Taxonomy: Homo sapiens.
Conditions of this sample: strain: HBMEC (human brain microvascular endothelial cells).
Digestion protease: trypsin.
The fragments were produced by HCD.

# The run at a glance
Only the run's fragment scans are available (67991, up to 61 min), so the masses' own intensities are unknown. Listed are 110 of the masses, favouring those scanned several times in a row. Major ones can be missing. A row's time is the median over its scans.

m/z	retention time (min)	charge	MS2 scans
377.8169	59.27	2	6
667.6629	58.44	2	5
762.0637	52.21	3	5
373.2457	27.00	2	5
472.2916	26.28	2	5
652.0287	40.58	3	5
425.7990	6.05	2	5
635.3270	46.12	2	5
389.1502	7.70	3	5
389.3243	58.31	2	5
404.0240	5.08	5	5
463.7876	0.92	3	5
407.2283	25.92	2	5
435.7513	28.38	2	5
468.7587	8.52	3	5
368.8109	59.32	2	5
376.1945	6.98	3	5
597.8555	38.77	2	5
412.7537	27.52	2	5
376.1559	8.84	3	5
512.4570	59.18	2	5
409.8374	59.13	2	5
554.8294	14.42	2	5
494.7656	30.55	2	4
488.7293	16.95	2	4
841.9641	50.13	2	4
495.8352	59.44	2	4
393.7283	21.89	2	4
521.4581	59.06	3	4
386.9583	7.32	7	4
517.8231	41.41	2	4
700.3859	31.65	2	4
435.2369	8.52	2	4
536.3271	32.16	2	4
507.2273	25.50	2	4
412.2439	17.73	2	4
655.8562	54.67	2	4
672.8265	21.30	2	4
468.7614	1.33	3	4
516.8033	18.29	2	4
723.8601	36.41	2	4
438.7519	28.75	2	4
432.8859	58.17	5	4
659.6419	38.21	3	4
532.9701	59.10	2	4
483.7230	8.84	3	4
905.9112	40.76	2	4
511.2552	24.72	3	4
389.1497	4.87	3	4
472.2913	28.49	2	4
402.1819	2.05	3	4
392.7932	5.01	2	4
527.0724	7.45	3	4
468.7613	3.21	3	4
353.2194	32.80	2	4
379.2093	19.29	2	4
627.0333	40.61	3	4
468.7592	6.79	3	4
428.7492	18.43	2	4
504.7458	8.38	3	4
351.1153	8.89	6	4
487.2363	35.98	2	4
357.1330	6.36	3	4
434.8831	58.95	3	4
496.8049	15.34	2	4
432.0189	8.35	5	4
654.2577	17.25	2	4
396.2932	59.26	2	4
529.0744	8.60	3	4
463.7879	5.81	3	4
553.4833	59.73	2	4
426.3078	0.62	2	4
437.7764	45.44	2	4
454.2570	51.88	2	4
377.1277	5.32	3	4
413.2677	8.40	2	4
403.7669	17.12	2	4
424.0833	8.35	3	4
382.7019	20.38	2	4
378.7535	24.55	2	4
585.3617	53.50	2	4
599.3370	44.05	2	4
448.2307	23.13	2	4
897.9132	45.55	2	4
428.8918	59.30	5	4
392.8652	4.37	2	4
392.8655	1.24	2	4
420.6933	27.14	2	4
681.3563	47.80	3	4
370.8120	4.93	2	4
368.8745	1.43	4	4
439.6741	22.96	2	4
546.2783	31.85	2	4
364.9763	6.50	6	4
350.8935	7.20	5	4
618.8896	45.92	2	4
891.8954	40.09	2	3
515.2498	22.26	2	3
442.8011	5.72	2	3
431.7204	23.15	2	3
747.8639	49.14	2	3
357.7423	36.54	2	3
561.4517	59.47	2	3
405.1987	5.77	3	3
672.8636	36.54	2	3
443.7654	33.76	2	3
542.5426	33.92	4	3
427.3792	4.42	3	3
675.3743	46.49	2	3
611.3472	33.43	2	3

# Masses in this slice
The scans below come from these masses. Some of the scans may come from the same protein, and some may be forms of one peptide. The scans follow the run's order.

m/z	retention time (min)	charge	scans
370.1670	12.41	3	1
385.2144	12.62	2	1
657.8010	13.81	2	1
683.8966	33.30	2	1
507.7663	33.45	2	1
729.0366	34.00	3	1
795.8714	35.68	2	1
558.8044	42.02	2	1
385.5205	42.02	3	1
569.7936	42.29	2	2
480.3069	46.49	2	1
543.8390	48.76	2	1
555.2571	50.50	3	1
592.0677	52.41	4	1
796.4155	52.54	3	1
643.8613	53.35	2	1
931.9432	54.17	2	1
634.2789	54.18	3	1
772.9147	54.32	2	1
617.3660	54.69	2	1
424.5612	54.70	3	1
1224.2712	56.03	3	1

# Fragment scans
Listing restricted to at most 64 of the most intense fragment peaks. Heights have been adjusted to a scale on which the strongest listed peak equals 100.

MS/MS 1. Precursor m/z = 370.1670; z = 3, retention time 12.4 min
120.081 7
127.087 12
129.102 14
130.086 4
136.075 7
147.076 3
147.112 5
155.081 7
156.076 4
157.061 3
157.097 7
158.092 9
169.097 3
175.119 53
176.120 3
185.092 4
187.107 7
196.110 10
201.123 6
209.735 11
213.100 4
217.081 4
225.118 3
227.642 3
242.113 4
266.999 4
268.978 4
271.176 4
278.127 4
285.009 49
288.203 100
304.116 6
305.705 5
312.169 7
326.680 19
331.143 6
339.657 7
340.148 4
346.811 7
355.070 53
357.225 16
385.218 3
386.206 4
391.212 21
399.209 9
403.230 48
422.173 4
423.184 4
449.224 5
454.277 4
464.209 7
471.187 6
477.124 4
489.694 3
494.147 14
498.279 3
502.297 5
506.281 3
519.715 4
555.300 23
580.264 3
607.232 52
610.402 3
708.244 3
Ranking: {"GPSSEAMHVGH": 0.80}
Source protein: Tryptophan--tRNA ligase, cytoplasmic (WARS1, P23381), if the peptide is right
Assignments: 127.087 [a2], 155.081 [b2], 156.076 [y1], 213.100 [y2], 225.118 [y4++], 242.113 [b3], 312.169 [y3], 449.224 [y4], 580.264 [y5]

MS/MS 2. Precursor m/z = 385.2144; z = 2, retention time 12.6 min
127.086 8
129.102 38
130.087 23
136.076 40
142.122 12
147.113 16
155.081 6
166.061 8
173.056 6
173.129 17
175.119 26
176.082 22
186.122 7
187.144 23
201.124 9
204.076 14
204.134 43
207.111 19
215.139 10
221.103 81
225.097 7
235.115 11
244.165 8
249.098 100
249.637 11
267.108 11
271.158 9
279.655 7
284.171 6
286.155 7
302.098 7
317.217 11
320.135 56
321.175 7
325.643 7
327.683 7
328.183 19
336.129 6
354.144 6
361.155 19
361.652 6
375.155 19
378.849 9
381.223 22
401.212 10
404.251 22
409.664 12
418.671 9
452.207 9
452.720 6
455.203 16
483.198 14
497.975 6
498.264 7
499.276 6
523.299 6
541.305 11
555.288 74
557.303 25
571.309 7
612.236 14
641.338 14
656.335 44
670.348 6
Ranking: {"ITGPPER": 0.95}
Source protein: Protein virilizer homolog (VIRMA, Q69YN4)
Assignments: 175.119 [y1], 187.144 [a2], 215.139 [b2], 244.165 [a3], 249.637 [y4++], 401.212 [y3], 498.264 [y4], 555.288 [y5], 656.335 [y6]

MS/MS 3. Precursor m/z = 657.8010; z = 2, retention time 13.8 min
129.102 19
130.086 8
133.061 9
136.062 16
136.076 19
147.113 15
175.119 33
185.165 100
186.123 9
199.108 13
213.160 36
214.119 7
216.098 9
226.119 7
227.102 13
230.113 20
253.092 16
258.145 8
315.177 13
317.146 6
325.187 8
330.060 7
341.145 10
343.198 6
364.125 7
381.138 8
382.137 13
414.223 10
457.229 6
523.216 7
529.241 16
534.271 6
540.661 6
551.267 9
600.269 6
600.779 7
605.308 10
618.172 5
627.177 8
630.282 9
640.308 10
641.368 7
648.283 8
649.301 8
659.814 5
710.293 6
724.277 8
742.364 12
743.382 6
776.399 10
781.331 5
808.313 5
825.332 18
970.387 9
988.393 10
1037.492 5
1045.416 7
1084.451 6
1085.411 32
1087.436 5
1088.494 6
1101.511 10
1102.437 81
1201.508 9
Ranking: {"PENTMHAMQQK": 0.90}
Source protein: Alpha-actinin-1 (ACTN1, P12814)
Assignments: 129.102 [y1-H2O], 130.086 [y1-NH3], 147.113 [y1], 199.108 [a2], 227.102 [b2], 258.145 [y2-NH3], 341.145 [b3], 534.271 [y4], 600.269 [y10-H2O++], 605.308 [y5], 710.293 [b6], 742.364 [y6], 781.331 [b7], 1088.494 [y9]

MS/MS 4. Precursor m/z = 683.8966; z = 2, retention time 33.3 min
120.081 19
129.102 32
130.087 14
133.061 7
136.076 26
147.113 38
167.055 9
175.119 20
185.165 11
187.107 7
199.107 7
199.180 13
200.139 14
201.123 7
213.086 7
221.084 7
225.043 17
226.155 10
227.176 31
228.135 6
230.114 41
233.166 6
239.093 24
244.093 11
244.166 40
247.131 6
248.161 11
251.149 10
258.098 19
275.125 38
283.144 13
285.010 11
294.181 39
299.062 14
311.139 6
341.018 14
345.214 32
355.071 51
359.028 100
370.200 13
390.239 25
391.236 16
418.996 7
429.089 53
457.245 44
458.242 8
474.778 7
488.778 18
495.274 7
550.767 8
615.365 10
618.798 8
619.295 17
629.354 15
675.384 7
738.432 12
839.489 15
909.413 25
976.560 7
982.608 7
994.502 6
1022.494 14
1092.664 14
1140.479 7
Ranking: {"HHLQIPIHFPK": 0.99}
Source protein: Glutathione S-transferase kappa 1 (GSTK1, Q9Y2Q3)
Assignments: 120.081 [F immonium], 129.102 [y1-H2O], 130.087 [y1-NH3], 147.113 [y1], 226.155 [y2-H2O], 244.166 [y2], 247.131 [a2], 275.125 [b2], 370.200 [b3-H2O], 391.236 [y3], 488.778 [b8++], 495.274 [internal PIHF], 615.365 [y10++], 629.354 [b5], 675.384 [parent-NH3++], 738.432 [y6], 839.489 [b7], 976.560 [b8], 1092.664 [y9]

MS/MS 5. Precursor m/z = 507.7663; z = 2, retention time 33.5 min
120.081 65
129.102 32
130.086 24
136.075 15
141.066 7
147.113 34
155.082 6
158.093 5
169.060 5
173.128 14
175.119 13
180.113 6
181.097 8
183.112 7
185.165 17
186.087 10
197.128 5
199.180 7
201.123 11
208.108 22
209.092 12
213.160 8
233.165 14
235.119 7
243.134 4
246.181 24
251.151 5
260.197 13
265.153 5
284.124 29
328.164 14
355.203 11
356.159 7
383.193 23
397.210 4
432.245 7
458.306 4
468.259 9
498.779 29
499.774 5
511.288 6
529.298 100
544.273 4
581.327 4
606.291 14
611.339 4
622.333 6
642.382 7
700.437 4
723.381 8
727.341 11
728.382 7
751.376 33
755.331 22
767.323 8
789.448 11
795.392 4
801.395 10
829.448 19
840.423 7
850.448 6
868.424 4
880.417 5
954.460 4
Ranking: {"ANTFVAELK + a sodium ion in place of a proton (+21.982 Da) (site open)": 0.90}
Source protein: Malate dehydrogenase, mitochondrial (MDH2, P40926)
Assignments: 120.081 [F immonium], 129.102 [y1-H2O], 130.086 [y1-NH3], 147.113 [y1], 158.093 [a2], 169.060 [b2-NH3], 186.087 [b2], 260.197 [y2], 581.327 [y5], 727.341 [a7], 755.331 [b7], 829.448 [y7], 840.423 [a8], 868.424 [b8]

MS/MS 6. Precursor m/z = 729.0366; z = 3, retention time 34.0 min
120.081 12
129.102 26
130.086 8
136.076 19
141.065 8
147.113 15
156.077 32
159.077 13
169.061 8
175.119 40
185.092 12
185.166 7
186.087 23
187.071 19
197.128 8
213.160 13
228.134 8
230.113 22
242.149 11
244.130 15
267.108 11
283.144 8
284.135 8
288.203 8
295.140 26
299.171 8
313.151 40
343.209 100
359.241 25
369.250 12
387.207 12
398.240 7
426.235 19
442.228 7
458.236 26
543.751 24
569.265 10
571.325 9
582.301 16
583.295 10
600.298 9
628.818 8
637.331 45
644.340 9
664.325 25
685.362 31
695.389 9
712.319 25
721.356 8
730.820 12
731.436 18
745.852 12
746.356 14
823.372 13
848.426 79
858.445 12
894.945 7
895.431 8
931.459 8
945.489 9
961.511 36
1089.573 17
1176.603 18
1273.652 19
Ranking: {"DAEPRPPHGELQYLGQIQH": 0.99}
Source protein: Thymidylate synthase (TYMS, P04818)
Assignments: 136.076 [Y immonium], 156.077 [y1], 159.077 [a2], 169.061 [b2-H2O], 187.071 [b2], 267.108 [y2-NH3], 283.144 [y5-NH3++], 284.135 [y2], 299.171 [internal LGQ], 543.751 [b10++], 569.265 [b5], 582.301 [y5], 600.298 [b11++], 664.325 [b12++], 695.389 [y6], 745.852 [b13++], 746.356 [b7-NH3], 858.445 [y7], 894.945 [b16++]

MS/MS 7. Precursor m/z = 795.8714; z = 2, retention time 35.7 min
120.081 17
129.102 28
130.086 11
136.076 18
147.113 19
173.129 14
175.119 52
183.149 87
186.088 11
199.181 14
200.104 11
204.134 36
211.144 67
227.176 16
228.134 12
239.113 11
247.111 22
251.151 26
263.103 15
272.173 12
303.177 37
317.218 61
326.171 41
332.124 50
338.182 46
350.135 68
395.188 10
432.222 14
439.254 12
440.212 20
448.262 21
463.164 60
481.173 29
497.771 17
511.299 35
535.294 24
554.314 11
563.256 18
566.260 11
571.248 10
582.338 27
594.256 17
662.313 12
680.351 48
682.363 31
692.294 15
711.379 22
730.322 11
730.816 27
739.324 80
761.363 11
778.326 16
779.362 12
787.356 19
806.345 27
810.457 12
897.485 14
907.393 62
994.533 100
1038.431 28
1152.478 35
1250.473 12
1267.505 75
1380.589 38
Ranking: {"IPIDNMTNEMEQR": 0.99}
Source protein: Integrator complex subunit 7 (INTS7, Q9NVH2)
Assignments: 175.119 [y1], 183.149 [a2], 211.144 [b2], 303.177 [y2], 326.171 [internal PID], 432.222 [y3], 439.254 [b4], 440.212 [internal PIDN], 563.256 [y4], 730.322 [y12-H2O++], 730.816 [y12-NH3++], 739.324 [y12++], 787.356 [parent-NH3++], 806.345 [y6], 907.393 [y7], 1038.431 [y8], 1152.478 [y9], 1250.473 [y10-NH3], 1267.505 [y10], 1380.589 [y11]

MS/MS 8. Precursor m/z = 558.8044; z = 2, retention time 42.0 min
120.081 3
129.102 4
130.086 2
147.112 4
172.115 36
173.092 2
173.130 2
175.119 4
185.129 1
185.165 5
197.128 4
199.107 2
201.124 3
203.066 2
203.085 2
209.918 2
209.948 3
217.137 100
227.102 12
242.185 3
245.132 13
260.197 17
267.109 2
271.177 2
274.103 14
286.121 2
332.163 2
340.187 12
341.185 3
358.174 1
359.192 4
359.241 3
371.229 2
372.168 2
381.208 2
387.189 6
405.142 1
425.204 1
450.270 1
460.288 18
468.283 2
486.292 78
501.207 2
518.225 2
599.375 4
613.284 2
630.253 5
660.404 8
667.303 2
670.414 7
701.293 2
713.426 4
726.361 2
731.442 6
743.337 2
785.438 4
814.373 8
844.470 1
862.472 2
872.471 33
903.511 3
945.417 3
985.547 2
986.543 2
Ranking: {"MISDAIPELK": 0.99}
Source protein: Malate dehydrogenase, mitochondrial (MDH2, P40926)
Assignments: 129.102 [y1-H2O], 130.086 [y1-NH3], 147.112 [y1], 173.130 [internal IS-CO], 185.129 [internal AI], 199.107 [internal PE-CO], 201.124 [internal IS], 203.066 [internal SD], 217.137 [a2], 227.102 [internal PE], 242.185 [y2-H2O], 245.132 [b2], 260.197 [y2], 274.103 [internal SDA], 332.163 [b3], 340.187 [internal IPE], 371.229 [y3-H2O], 387.189 [internal ISDA], 468.283 [y4-H2O], 486.292 [y4], 518.225 [b5], 599.375 [y5], 670.414 [y6], 785.438 [y7], 872.471 [y8], 985.547 [y9], 986.543 [y9 isotope]
Looks chimeric with: FSHEEIAMATVTALR (3+), giving 175.119 [y1], 359.241 [y3], 372.168 [b3], 460.288 [y4], 501.207 [b4], 630.253 [b5], 660.404 [y6], 731.442 [y7], 743.337 [b6], 814.373 [b7], 945.417 [b8]

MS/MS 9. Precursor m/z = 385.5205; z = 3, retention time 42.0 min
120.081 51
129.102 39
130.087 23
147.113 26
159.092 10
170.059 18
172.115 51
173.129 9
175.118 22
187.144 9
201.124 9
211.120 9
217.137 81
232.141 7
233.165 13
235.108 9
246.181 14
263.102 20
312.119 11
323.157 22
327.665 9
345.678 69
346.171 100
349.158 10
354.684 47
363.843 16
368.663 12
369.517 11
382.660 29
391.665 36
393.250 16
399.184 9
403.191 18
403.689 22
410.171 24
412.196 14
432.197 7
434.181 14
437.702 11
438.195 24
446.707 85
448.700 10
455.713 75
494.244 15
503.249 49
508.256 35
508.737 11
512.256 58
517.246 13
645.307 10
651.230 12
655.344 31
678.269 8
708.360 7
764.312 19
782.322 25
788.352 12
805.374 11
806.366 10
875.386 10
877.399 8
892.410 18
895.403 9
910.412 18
Against scan 8, this peptide measures about 37.95 Da heavier. Shared peaks include scan 8's y1. Shifted by that mass: that scan's y6 to 708.360, y8 to 910.412.
Ranking: {"MISDAIPELK + a calcium ion in place of two protons (+37.947 Da) (site open)": 0.90}
Source protein: Malate dehydrogenase, mitochondrial (MDH2, P40926)
Assignments: 129.102 [y1-H2O], 130.087 [y1-NH3], 147.113 [y1], 173.129 [internal IS-CO], 201.124 [internal IS], 217.137 [a2], 345.678 [y6-H2O++], 346.171 [y6-NH3++], 354.684 [y6++], 403.191 [y7-H2O++], 412.196 [y7++], 446.707 [y8-H2O++], 455.713 [y8++], 503.249 [y9-H2O++], 512.256 [y9++], 708.360 [y6], 805.374 [y7-H2O], 806.366 [y7-NH3], 892.410 [y8-H2O], 910.412 [y8]

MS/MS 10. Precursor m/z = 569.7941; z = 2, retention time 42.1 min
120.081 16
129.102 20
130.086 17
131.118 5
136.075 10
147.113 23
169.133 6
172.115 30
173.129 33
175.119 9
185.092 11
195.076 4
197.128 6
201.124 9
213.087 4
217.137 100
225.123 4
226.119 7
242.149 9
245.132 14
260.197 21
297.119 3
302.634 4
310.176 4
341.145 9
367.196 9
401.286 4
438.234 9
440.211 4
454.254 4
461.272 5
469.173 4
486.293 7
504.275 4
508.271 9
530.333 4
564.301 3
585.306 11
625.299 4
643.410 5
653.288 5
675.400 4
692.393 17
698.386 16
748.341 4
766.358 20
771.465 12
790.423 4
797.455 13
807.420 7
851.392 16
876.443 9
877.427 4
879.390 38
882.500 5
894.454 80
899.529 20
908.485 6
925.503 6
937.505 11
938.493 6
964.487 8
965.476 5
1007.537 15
Against scan 8, this peptide measures about 21.98 Da heavier. The peaks in common include that scan's b2, y1, y2 and y4. Shifted by that mass: scan 8's y7 to 807.420, y8 to 894.454, y9 to 1007.537.
Ranking: {"MISDAIPELK plus a sodium ion in place of a proton (+21.982 Da), site not determined": 0.90}
Source protein: Malate dehydrogenase, mitochondrial (MDH2, P40926)
Assignments: 129.102 [y1-H2O], 130.086 [y1-NH3], 147.113 [y1], 173.129 [internal IS-CO], 201.124 [internal IS], 217.137 [a2], 245.132 [b2], 260.197 [y2], 469.173 [b4], 486.293 [y4], 504.275 [y9++], 625.299 [a6], 653.288 [b6], 807.420 [y7], 851.392 [a8], 876.443 [y8-H2O], 877.427 [y8-NH3], 879.390 [b8], 894.454 [y8], 1007.537 [y9]

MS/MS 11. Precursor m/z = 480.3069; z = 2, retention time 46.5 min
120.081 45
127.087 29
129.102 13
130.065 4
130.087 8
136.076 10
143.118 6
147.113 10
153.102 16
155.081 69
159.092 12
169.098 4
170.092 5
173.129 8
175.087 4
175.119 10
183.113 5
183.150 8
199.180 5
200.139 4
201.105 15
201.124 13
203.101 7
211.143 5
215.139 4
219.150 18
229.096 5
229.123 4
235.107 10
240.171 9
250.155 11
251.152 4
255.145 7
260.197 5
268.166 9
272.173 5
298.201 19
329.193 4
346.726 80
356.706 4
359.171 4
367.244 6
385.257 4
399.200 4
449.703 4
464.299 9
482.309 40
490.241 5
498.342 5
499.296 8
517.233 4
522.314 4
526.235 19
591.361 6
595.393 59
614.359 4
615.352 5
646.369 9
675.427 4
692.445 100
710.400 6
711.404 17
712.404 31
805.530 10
Ranking: {"GPLPPLRPL": 0.99}
Source protein: Protein virilizer homolog (VIRMA, Q69YN4)
Assignments: 127.087 [a2], 155.081 [b2], 211.143 [y2-H2O], 240.171 [a3], 250.155 [b3-H2O], 268.166 [b3], 298.201 [y5++], 346.726 [y6++], 367.244 [y3-H2O], 385.257 [y3], 464.299 [internal PPLR], 498.342 [y4], 595.393 [y5], 692.445 [y6], 805.530 [y7]

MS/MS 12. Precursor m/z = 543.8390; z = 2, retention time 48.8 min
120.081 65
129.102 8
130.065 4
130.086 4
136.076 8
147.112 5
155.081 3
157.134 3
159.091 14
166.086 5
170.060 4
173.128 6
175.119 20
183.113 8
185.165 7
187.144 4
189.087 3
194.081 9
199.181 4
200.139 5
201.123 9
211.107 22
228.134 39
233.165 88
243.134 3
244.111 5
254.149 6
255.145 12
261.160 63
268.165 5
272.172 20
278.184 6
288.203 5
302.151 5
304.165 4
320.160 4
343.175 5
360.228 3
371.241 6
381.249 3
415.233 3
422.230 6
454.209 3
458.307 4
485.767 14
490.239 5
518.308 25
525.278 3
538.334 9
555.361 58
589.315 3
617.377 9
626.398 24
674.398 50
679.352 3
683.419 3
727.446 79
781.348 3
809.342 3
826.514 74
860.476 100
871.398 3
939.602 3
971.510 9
Ranking: {"FLVTAPGIIR": 0.99}
Source protein: CD109 antigen (CD109, Q6YHK3)
Assignments: 120.081 [F immonium], 155.081 [internal PG], 173.128 [internal VT-CO], 175.119 [y1], 183.113 [internal VT-H2O], 201.123 [internal VT], 233.165 [a2], 261.160 [b2], 268.165 [internal PGI], 278.184 [y5++], 288.203 [y2], 360.228 [b3], 381.249 [internal PGII], 458.307 [y4], 538.334 [y5-NH3], 555.361 [y5], 626.398 [y6], 727.446 [y7], 826.514 [y8], 939.602 [y9]

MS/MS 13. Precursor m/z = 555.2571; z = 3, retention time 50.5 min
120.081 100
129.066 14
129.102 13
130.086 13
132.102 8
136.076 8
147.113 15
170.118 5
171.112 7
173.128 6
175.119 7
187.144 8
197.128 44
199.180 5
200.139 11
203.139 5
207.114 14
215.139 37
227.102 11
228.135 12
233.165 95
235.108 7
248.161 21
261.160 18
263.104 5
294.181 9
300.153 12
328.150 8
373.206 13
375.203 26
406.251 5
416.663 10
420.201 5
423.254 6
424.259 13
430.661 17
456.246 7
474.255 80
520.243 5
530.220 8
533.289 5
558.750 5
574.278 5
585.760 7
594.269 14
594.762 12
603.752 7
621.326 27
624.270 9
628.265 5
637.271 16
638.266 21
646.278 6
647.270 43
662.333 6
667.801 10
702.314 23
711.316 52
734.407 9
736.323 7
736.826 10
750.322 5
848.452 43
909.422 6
Ranking: {"EISFAYEVLSNPEK + a calcium ion in place of two protons (+37.947 Da) (site open)": 0.90}
Source protein: DnaJ homolog subfamily A member 2 (DNAJA2, O60884)
Assignments: 120.081 [F immonium], 129.102 [y1-H2O], 130.086 [y1-NH3], 136.076 [Y immonium], 147.113 [y1], 215.139 [a2], 373.206 [y3], 558.750 [y9++], 574.278 [y5], 585.760 [y10-NH3++], 594.269 [y10++], 667.801 [y11++], 702.314 [y12-H2O++], 711.316 [y12++]

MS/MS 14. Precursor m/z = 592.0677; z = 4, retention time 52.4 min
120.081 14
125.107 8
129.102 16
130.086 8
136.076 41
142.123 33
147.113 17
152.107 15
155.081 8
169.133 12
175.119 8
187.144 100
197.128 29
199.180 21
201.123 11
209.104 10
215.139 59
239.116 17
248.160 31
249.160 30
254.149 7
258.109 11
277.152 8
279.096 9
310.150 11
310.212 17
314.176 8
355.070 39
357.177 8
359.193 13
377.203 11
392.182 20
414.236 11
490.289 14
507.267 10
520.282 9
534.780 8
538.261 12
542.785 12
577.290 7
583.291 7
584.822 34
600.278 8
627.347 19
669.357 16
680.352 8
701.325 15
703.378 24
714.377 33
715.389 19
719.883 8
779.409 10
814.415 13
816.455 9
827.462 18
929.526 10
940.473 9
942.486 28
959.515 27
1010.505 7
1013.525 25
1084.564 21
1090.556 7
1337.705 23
Ranking: {"LTLYDIAHTPGVAADLSHIETK": 0.99}
Source protein: Malate dehydrogenase, mitochondrial (MDH2, P40926)
Assignments: 129.102 [y1-H2O], 130.086 [y1-NH3], 136.076 [Y immonium], 147.113 [y1], 155.081 [internal PG], 187.144 [a2], 197.128 [b2-H2O], 201.123 [internal LS], 209.104 [internal AH], 215.139 [b2], 239.116 [internal HT], 248.160 [y2], 249.160 [internal LY-CO], 254.149 [internal PGV], 258.109 [internal AAD], 277.152 [internal LY], 279.096 [internal YD], 310.150 [internal AHT], 310.212 [b3-H2O], 314.176 [y5++], 357.177 [internal VAAD], 359.193 [y3-H2O], 377.203 [y3], 392.182 [internal LYD], 414.236 [y7++], 490.289 [y4], 507.267 [y9++], 542.785 [y10++], 627.347 [y5], 669.357 [y13++], 703.378 [b14-H2O++], 714.377 [y6], 719.883 [y14++], 779.409 [y15-H2O++], 827.462 [y7], 942.486 [y8], 1010.505 [y19-H2O++], 1013.525 [y9], 1084.564 [y10], 1337.705 [y13]

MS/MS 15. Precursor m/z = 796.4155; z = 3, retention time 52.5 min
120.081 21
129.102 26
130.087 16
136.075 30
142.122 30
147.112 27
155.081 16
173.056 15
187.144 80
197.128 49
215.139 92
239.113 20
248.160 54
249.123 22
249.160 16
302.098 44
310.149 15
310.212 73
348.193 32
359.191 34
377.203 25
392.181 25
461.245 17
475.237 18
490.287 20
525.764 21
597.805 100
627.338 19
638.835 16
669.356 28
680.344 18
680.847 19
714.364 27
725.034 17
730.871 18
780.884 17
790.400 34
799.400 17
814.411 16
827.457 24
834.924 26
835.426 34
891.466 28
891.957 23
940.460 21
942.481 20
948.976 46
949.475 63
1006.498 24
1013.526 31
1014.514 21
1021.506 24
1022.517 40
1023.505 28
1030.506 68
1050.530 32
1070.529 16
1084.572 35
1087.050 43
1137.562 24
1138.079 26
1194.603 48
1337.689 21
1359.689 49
Ranking: no confident match

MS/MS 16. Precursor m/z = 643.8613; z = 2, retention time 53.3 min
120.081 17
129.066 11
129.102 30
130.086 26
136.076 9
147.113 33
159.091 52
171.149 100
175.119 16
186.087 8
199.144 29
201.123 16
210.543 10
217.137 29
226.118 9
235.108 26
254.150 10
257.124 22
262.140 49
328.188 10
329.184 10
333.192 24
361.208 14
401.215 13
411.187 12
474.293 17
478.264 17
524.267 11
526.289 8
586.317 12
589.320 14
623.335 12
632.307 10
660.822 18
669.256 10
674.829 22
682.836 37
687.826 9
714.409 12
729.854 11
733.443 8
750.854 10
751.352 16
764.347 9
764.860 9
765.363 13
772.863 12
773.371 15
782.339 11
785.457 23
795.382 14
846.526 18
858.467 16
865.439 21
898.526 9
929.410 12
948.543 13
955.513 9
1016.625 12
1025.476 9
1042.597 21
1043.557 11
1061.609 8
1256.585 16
Ranking: {"MLGSLASIIPER": 0.90}
Source protein: Integrator complex subunit 7 (INTS7, Q9NVH2)
Assignments: 175.119 [y1], 217.137 [a2], 401.215 [y3], 714.409 [y6], 785.457 [y7], 898.526 [y8], 1042.597 [y10]

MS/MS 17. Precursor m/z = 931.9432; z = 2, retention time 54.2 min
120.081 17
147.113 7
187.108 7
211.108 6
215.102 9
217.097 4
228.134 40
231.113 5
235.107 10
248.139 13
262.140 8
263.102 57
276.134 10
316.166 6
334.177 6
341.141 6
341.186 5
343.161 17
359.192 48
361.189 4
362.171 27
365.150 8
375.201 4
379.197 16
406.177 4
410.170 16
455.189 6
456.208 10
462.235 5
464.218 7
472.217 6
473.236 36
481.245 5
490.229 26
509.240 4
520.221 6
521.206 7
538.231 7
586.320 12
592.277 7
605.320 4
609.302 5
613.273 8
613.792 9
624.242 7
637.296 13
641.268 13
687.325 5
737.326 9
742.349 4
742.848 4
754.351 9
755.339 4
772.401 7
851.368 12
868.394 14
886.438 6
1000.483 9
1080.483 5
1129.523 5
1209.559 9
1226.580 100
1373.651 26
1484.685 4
Ranking: {"FDVQFPENNWINPDK": 0.99}
Source protein: DnaJ homolog subfamily A member 2 (DNAJA2, O60884)
Assignments: 120.081 [F immonium], 147.113 [y1], 187.108 [internal DV-CO], 215.102 [internal DV], 228.134 [internal VQ], 235.107 [a2], 248.139 [internal QF-CO], 262.140 [y2], 263.102 [b2], 276.134 [internal QF], 334.177 [a3], 341.186 [y3-H2O], 343.161 [internal DVQ], 359.192 [y3], 362.171 [b3], 375.201 [internal VQF], 455.189 [internal PENN], 456.208 [y4-NH3], 462.235 [a4], 472.217 [b4-H2O], 473.236 [y4], 490.229 [b4], 586.320 [y5], 609.302 [a5], 613.792 [y10++], 637.296 [b5], 641.268 [internal PENNW], 687.325 [y11++], 742.349 [y12-H2O++], 742.848 [y12-NH3++], 754.351 [internal PENNWI], 772.401 [y6], 886.438 [y7], 1000.483 [y8], 1129.523 [y9], 1209.559 [y10-NH3], 1226.580 [y10], 1373.651 [y11], 1484.685 [y12-NH3]

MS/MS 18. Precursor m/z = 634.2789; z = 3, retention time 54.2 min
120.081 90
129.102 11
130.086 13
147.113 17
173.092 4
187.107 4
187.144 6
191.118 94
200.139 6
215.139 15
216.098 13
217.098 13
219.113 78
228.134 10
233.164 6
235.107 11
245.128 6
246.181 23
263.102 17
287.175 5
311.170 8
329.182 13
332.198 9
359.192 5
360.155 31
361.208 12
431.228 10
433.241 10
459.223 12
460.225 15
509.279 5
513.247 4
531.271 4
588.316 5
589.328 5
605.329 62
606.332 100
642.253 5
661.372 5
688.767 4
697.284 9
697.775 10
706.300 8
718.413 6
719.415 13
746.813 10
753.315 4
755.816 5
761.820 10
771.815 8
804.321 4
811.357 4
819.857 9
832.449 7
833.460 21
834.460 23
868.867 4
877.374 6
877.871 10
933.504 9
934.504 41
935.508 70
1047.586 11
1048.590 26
Ranking: {"FDVQFPENNWINPDK with a calcium ion in place of two protons (+37.947 Da); the site is not settled": 0.40}
Source protein: DnaJ homolog subfamily A member 2 (DNAJA2, O60884), if the peptide is right
Assignments: 120.081 [F immonium], 129.102 [y1-H2O], 130.086 [y1-NH3], 147.113 [y1], 235.107 [a2], 263.102 [b2], 359.192 [y3], 706.300 [y11++], 761.820 [y12-NH3++], 811.357 [y13-NH3++], 819.857 [y13++], 868.867 [y14-NH3++], 877.374 [y14++], 877.871 [y14++ isotope]

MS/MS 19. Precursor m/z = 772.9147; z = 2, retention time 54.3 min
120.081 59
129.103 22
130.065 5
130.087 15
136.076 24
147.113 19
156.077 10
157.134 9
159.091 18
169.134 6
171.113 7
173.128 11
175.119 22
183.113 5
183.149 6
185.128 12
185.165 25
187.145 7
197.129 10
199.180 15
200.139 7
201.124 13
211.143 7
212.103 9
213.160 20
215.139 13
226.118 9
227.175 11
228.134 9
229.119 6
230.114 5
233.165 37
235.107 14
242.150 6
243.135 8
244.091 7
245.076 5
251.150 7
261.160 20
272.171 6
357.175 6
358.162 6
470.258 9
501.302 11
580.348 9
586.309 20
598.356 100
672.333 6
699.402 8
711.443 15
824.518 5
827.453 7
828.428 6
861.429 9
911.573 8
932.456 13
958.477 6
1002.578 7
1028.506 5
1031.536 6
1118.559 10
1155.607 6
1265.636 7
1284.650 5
Ranking: {"FLEDESLLPPLGSK": 0.99}
Source protein: Phospholipase D2 (PLD2, O14939)
Assignments: 120.081 [F immonium], 129.103 [y1-H2O], 130.087 [y1-NH3], 147.113 [y1], 233.165 [a2], 261.160 [b2], 358.162 [internal LED], 501.302 [y5], 580.348 [y6-H2O], 598.356 [y6], 711.443 [y7], 824.518 [y8], 911.573 [y9], 1155.607 [y11], 1284.650 [y12]

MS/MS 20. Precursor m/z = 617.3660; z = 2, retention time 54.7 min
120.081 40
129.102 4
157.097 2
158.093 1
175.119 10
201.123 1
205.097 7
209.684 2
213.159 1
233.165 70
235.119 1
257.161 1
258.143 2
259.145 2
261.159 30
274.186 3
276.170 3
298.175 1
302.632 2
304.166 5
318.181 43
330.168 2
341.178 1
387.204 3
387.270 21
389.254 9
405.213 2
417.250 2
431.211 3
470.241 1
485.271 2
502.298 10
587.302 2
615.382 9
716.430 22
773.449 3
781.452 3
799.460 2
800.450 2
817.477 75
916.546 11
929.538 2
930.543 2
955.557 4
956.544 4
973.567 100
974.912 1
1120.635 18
Ranking: {"IFGVTTLDIVR": 0.99}
Source protein: Malate dehydrogenase, mitochondrial (MDH2, P40926)
Assignments: 120.081 [F immonium], 129.102 [internal GV-CO], 157.097 [internal GV], 158.093 [y1-NH3], 175.119 [y1], 201.123 [internal VT], 205.097 [internal FG], 213.159 [internal IV], 233.165 [a2], 257.161 [y2-NH3], 258.143 [internal GVT], 261.159 [b2], 274.186 [y2], 304.166 [internal FGV], 318.181 [b3], 330.168 [internal TLD], 387.270 [y3], 389.254 [a4], 405.213 [internal FGVT], 417.250 [b4], 431.211 [internal TTLD], 485.271 [y4-NH3], 502.298 [y4], 615.382 [y5], 716.430 [y6], 799.460 [y7-H2O], 800.450 [y7-NH3], 817.477 [y7], 916.546 [y8], 955.557 [y9-H2O], 956.544 [y9-NH3], 973.567 [y9], 1120.635 [y10]

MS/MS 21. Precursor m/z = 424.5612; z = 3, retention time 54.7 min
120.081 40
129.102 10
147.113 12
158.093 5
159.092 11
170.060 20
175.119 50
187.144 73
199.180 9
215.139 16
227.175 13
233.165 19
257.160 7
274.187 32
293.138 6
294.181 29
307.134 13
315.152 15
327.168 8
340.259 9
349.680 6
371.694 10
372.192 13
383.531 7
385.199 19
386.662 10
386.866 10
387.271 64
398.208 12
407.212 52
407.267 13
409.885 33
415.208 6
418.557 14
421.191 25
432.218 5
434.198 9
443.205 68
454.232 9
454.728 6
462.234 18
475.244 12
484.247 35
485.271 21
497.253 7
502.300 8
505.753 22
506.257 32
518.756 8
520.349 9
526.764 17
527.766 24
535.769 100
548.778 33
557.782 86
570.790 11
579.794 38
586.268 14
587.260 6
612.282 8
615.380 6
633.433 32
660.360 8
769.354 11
Against scan 20, the neutral mass is about 37.94 Da heavier. The peaks in common include that scan's y1, y2 and y3.
Ranking: {"IFGVTTLDIVR with a calcium ion in place of two protons (+37.947 Da); the site is not settled": 0.90}
Source protein: Malate dehydrogenase, mitochondrial (MDH2, P40926)
Assignments: 120.081 [F immonium], 158.093 [y1-NH3], 175.119 [y1], 233.165 [a2], 257.160 [y2-NH3], 274.187 [y2], 327.168 [y5++], 386.866 [y10+++], 387.271 [y3], 418.557 [parent-H2O+++], 497.253 [y9-H2O++], 506.257 [y9++], 570.790 [y10-H2O++], 579.794 [y10++]

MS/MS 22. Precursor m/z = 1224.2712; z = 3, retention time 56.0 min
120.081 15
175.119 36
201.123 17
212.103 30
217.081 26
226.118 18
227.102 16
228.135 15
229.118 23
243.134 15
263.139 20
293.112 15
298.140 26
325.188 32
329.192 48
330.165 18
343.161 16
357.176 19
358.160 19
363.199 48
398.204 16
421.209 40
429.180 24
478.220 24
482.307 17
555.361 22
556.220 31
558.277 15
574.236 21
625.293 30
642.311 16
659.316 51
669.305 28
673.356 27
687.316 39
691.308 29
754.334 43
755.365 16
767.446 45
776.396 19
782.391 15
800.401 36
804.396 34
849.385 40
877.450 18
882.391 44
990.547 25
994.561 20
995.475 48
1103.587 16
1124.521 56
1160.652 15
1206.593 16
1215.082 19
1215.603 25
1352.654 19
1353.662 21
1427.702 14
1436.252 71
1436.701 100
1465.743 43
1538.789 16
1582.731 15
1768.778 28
Ranking: {"SELEDLLPSRPEVPNIIGETEEVELQEFDSTR": 0.99}
Source protein: DnaJ homolog subfamily A member 2 (DNAJA2, O60884)
Assignments: 120.081 [F immonium], 175.119 [y1], 217.081 [b2], 325.188 [internal PNI], 330.165 [b3], 358.160 [internal LED], 363.199 [y3], 478.220 [y4], 556.220 [b5-H2O], 574.236 [b5], 625.293 [y5], 669.305 [b6-H2O], 687.316 [b6], 754.334 [y6], 782.391 [b7-H2O], 800.401 [b7], 882.391 [y7], 995.475 [y8], 1124.521 [y9], 1215.603 [b22-H2O++], 1427.702 [y25-NH3++], 1465.743 [b13], 1582.731 [y13], 1768.778 [y15]

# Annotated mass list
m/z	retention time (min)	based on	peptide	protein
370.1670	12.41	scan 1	GPSSEAMHVGH (uncertain)	WARS1, if the peptide is right
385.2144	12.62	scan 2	ITGPPER	VIRMA
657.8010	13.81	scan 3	PENTMHAMQQK	ACTN1
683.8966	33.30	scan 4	HHLQIPIHFPK	GSTK1
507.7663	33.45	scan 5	ANTFVAELK plus a sodium ion in place of a proton (+21.982 Da), site not determined	MDH2
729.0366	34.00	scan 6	DAEPRPPHGELQYLGQIQH	TYMS
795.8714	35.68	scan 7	IPIDNMTNEMEQR	INTS7
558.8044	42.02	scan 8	MISDAIPELK	MDH2
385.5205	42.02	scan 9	MISDAIPELK + a calcium ion in place of two protons (+37.947 Da) (site open)	MDH2
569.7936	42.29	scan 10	MISDAIPELK with a sodium ion in place of a proton (+21.982 Da); the site is not settled	MDH2
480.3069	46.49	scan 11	GPLPPLRPL	VIRMA
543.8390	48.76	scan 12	FLVTAPGIIR	CD109
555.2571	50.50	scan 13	EISFAYEVLSNPEK with a calcium ion in place of two protons (+37.947 Da); the site is not settled	DNAJA2
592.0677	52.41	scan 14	LTLYDIAHTPGVAADLSHIETK	MDH2
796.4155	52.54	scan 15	no label	-
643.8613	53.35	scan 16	MLGSLASIIPER	INTS7
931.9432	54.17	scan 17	FDVQFPENNWINPDK	DNAJA2
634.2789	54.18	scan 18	FDVQFPENNWINPDK + a calcium ion in place of two protons (+37.947 Da) (site open) (only a guess)	DNAJA2, if the peptide is right
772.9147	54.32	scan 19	FLEDESLLPPLGSK	PLD2
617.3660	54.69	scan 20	IFGVTTLDIVR	MDH2
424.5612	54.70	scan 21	IFGVTTLDIVR with a calcium ion in place of two protons (+37.947 Da); the site is not settled	MDH2
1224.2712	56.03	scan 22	SELEDLLPSRPEVPNIIGETEEVELQEFDSTR	DNAJA2

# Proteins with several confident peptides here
- Scans 2 and 11: 2 peptides of Protein virilizer homolog (VIRMA, Q69YN4). These scans cover residues 659-665 and 1750-1758 of its 1812 residues.
- Scans 5, 8, 9, 10, 14, 20 and 21: 4 peptides of Malate dehydrogenase, mitochondrial (MDH2, P40926). These scans cover residues 53-74, 166-185 and 315-324 of its 338 residues.
- Scans 7 and 16: 2 peptides of Integrator complex subunit 7 (INTS7, Q9NVH2). These scans cover residues 125-136 and 868-880 of its 962 residues.
- Scans 13, 17 and 22: 3 peptides of DnaJ homolog subfamily A member 2 (DNAJA2, O60884). These scans cover residues 49-62, 333-347 and 349-380 of its 412 residues. Scan 18 may belong here too.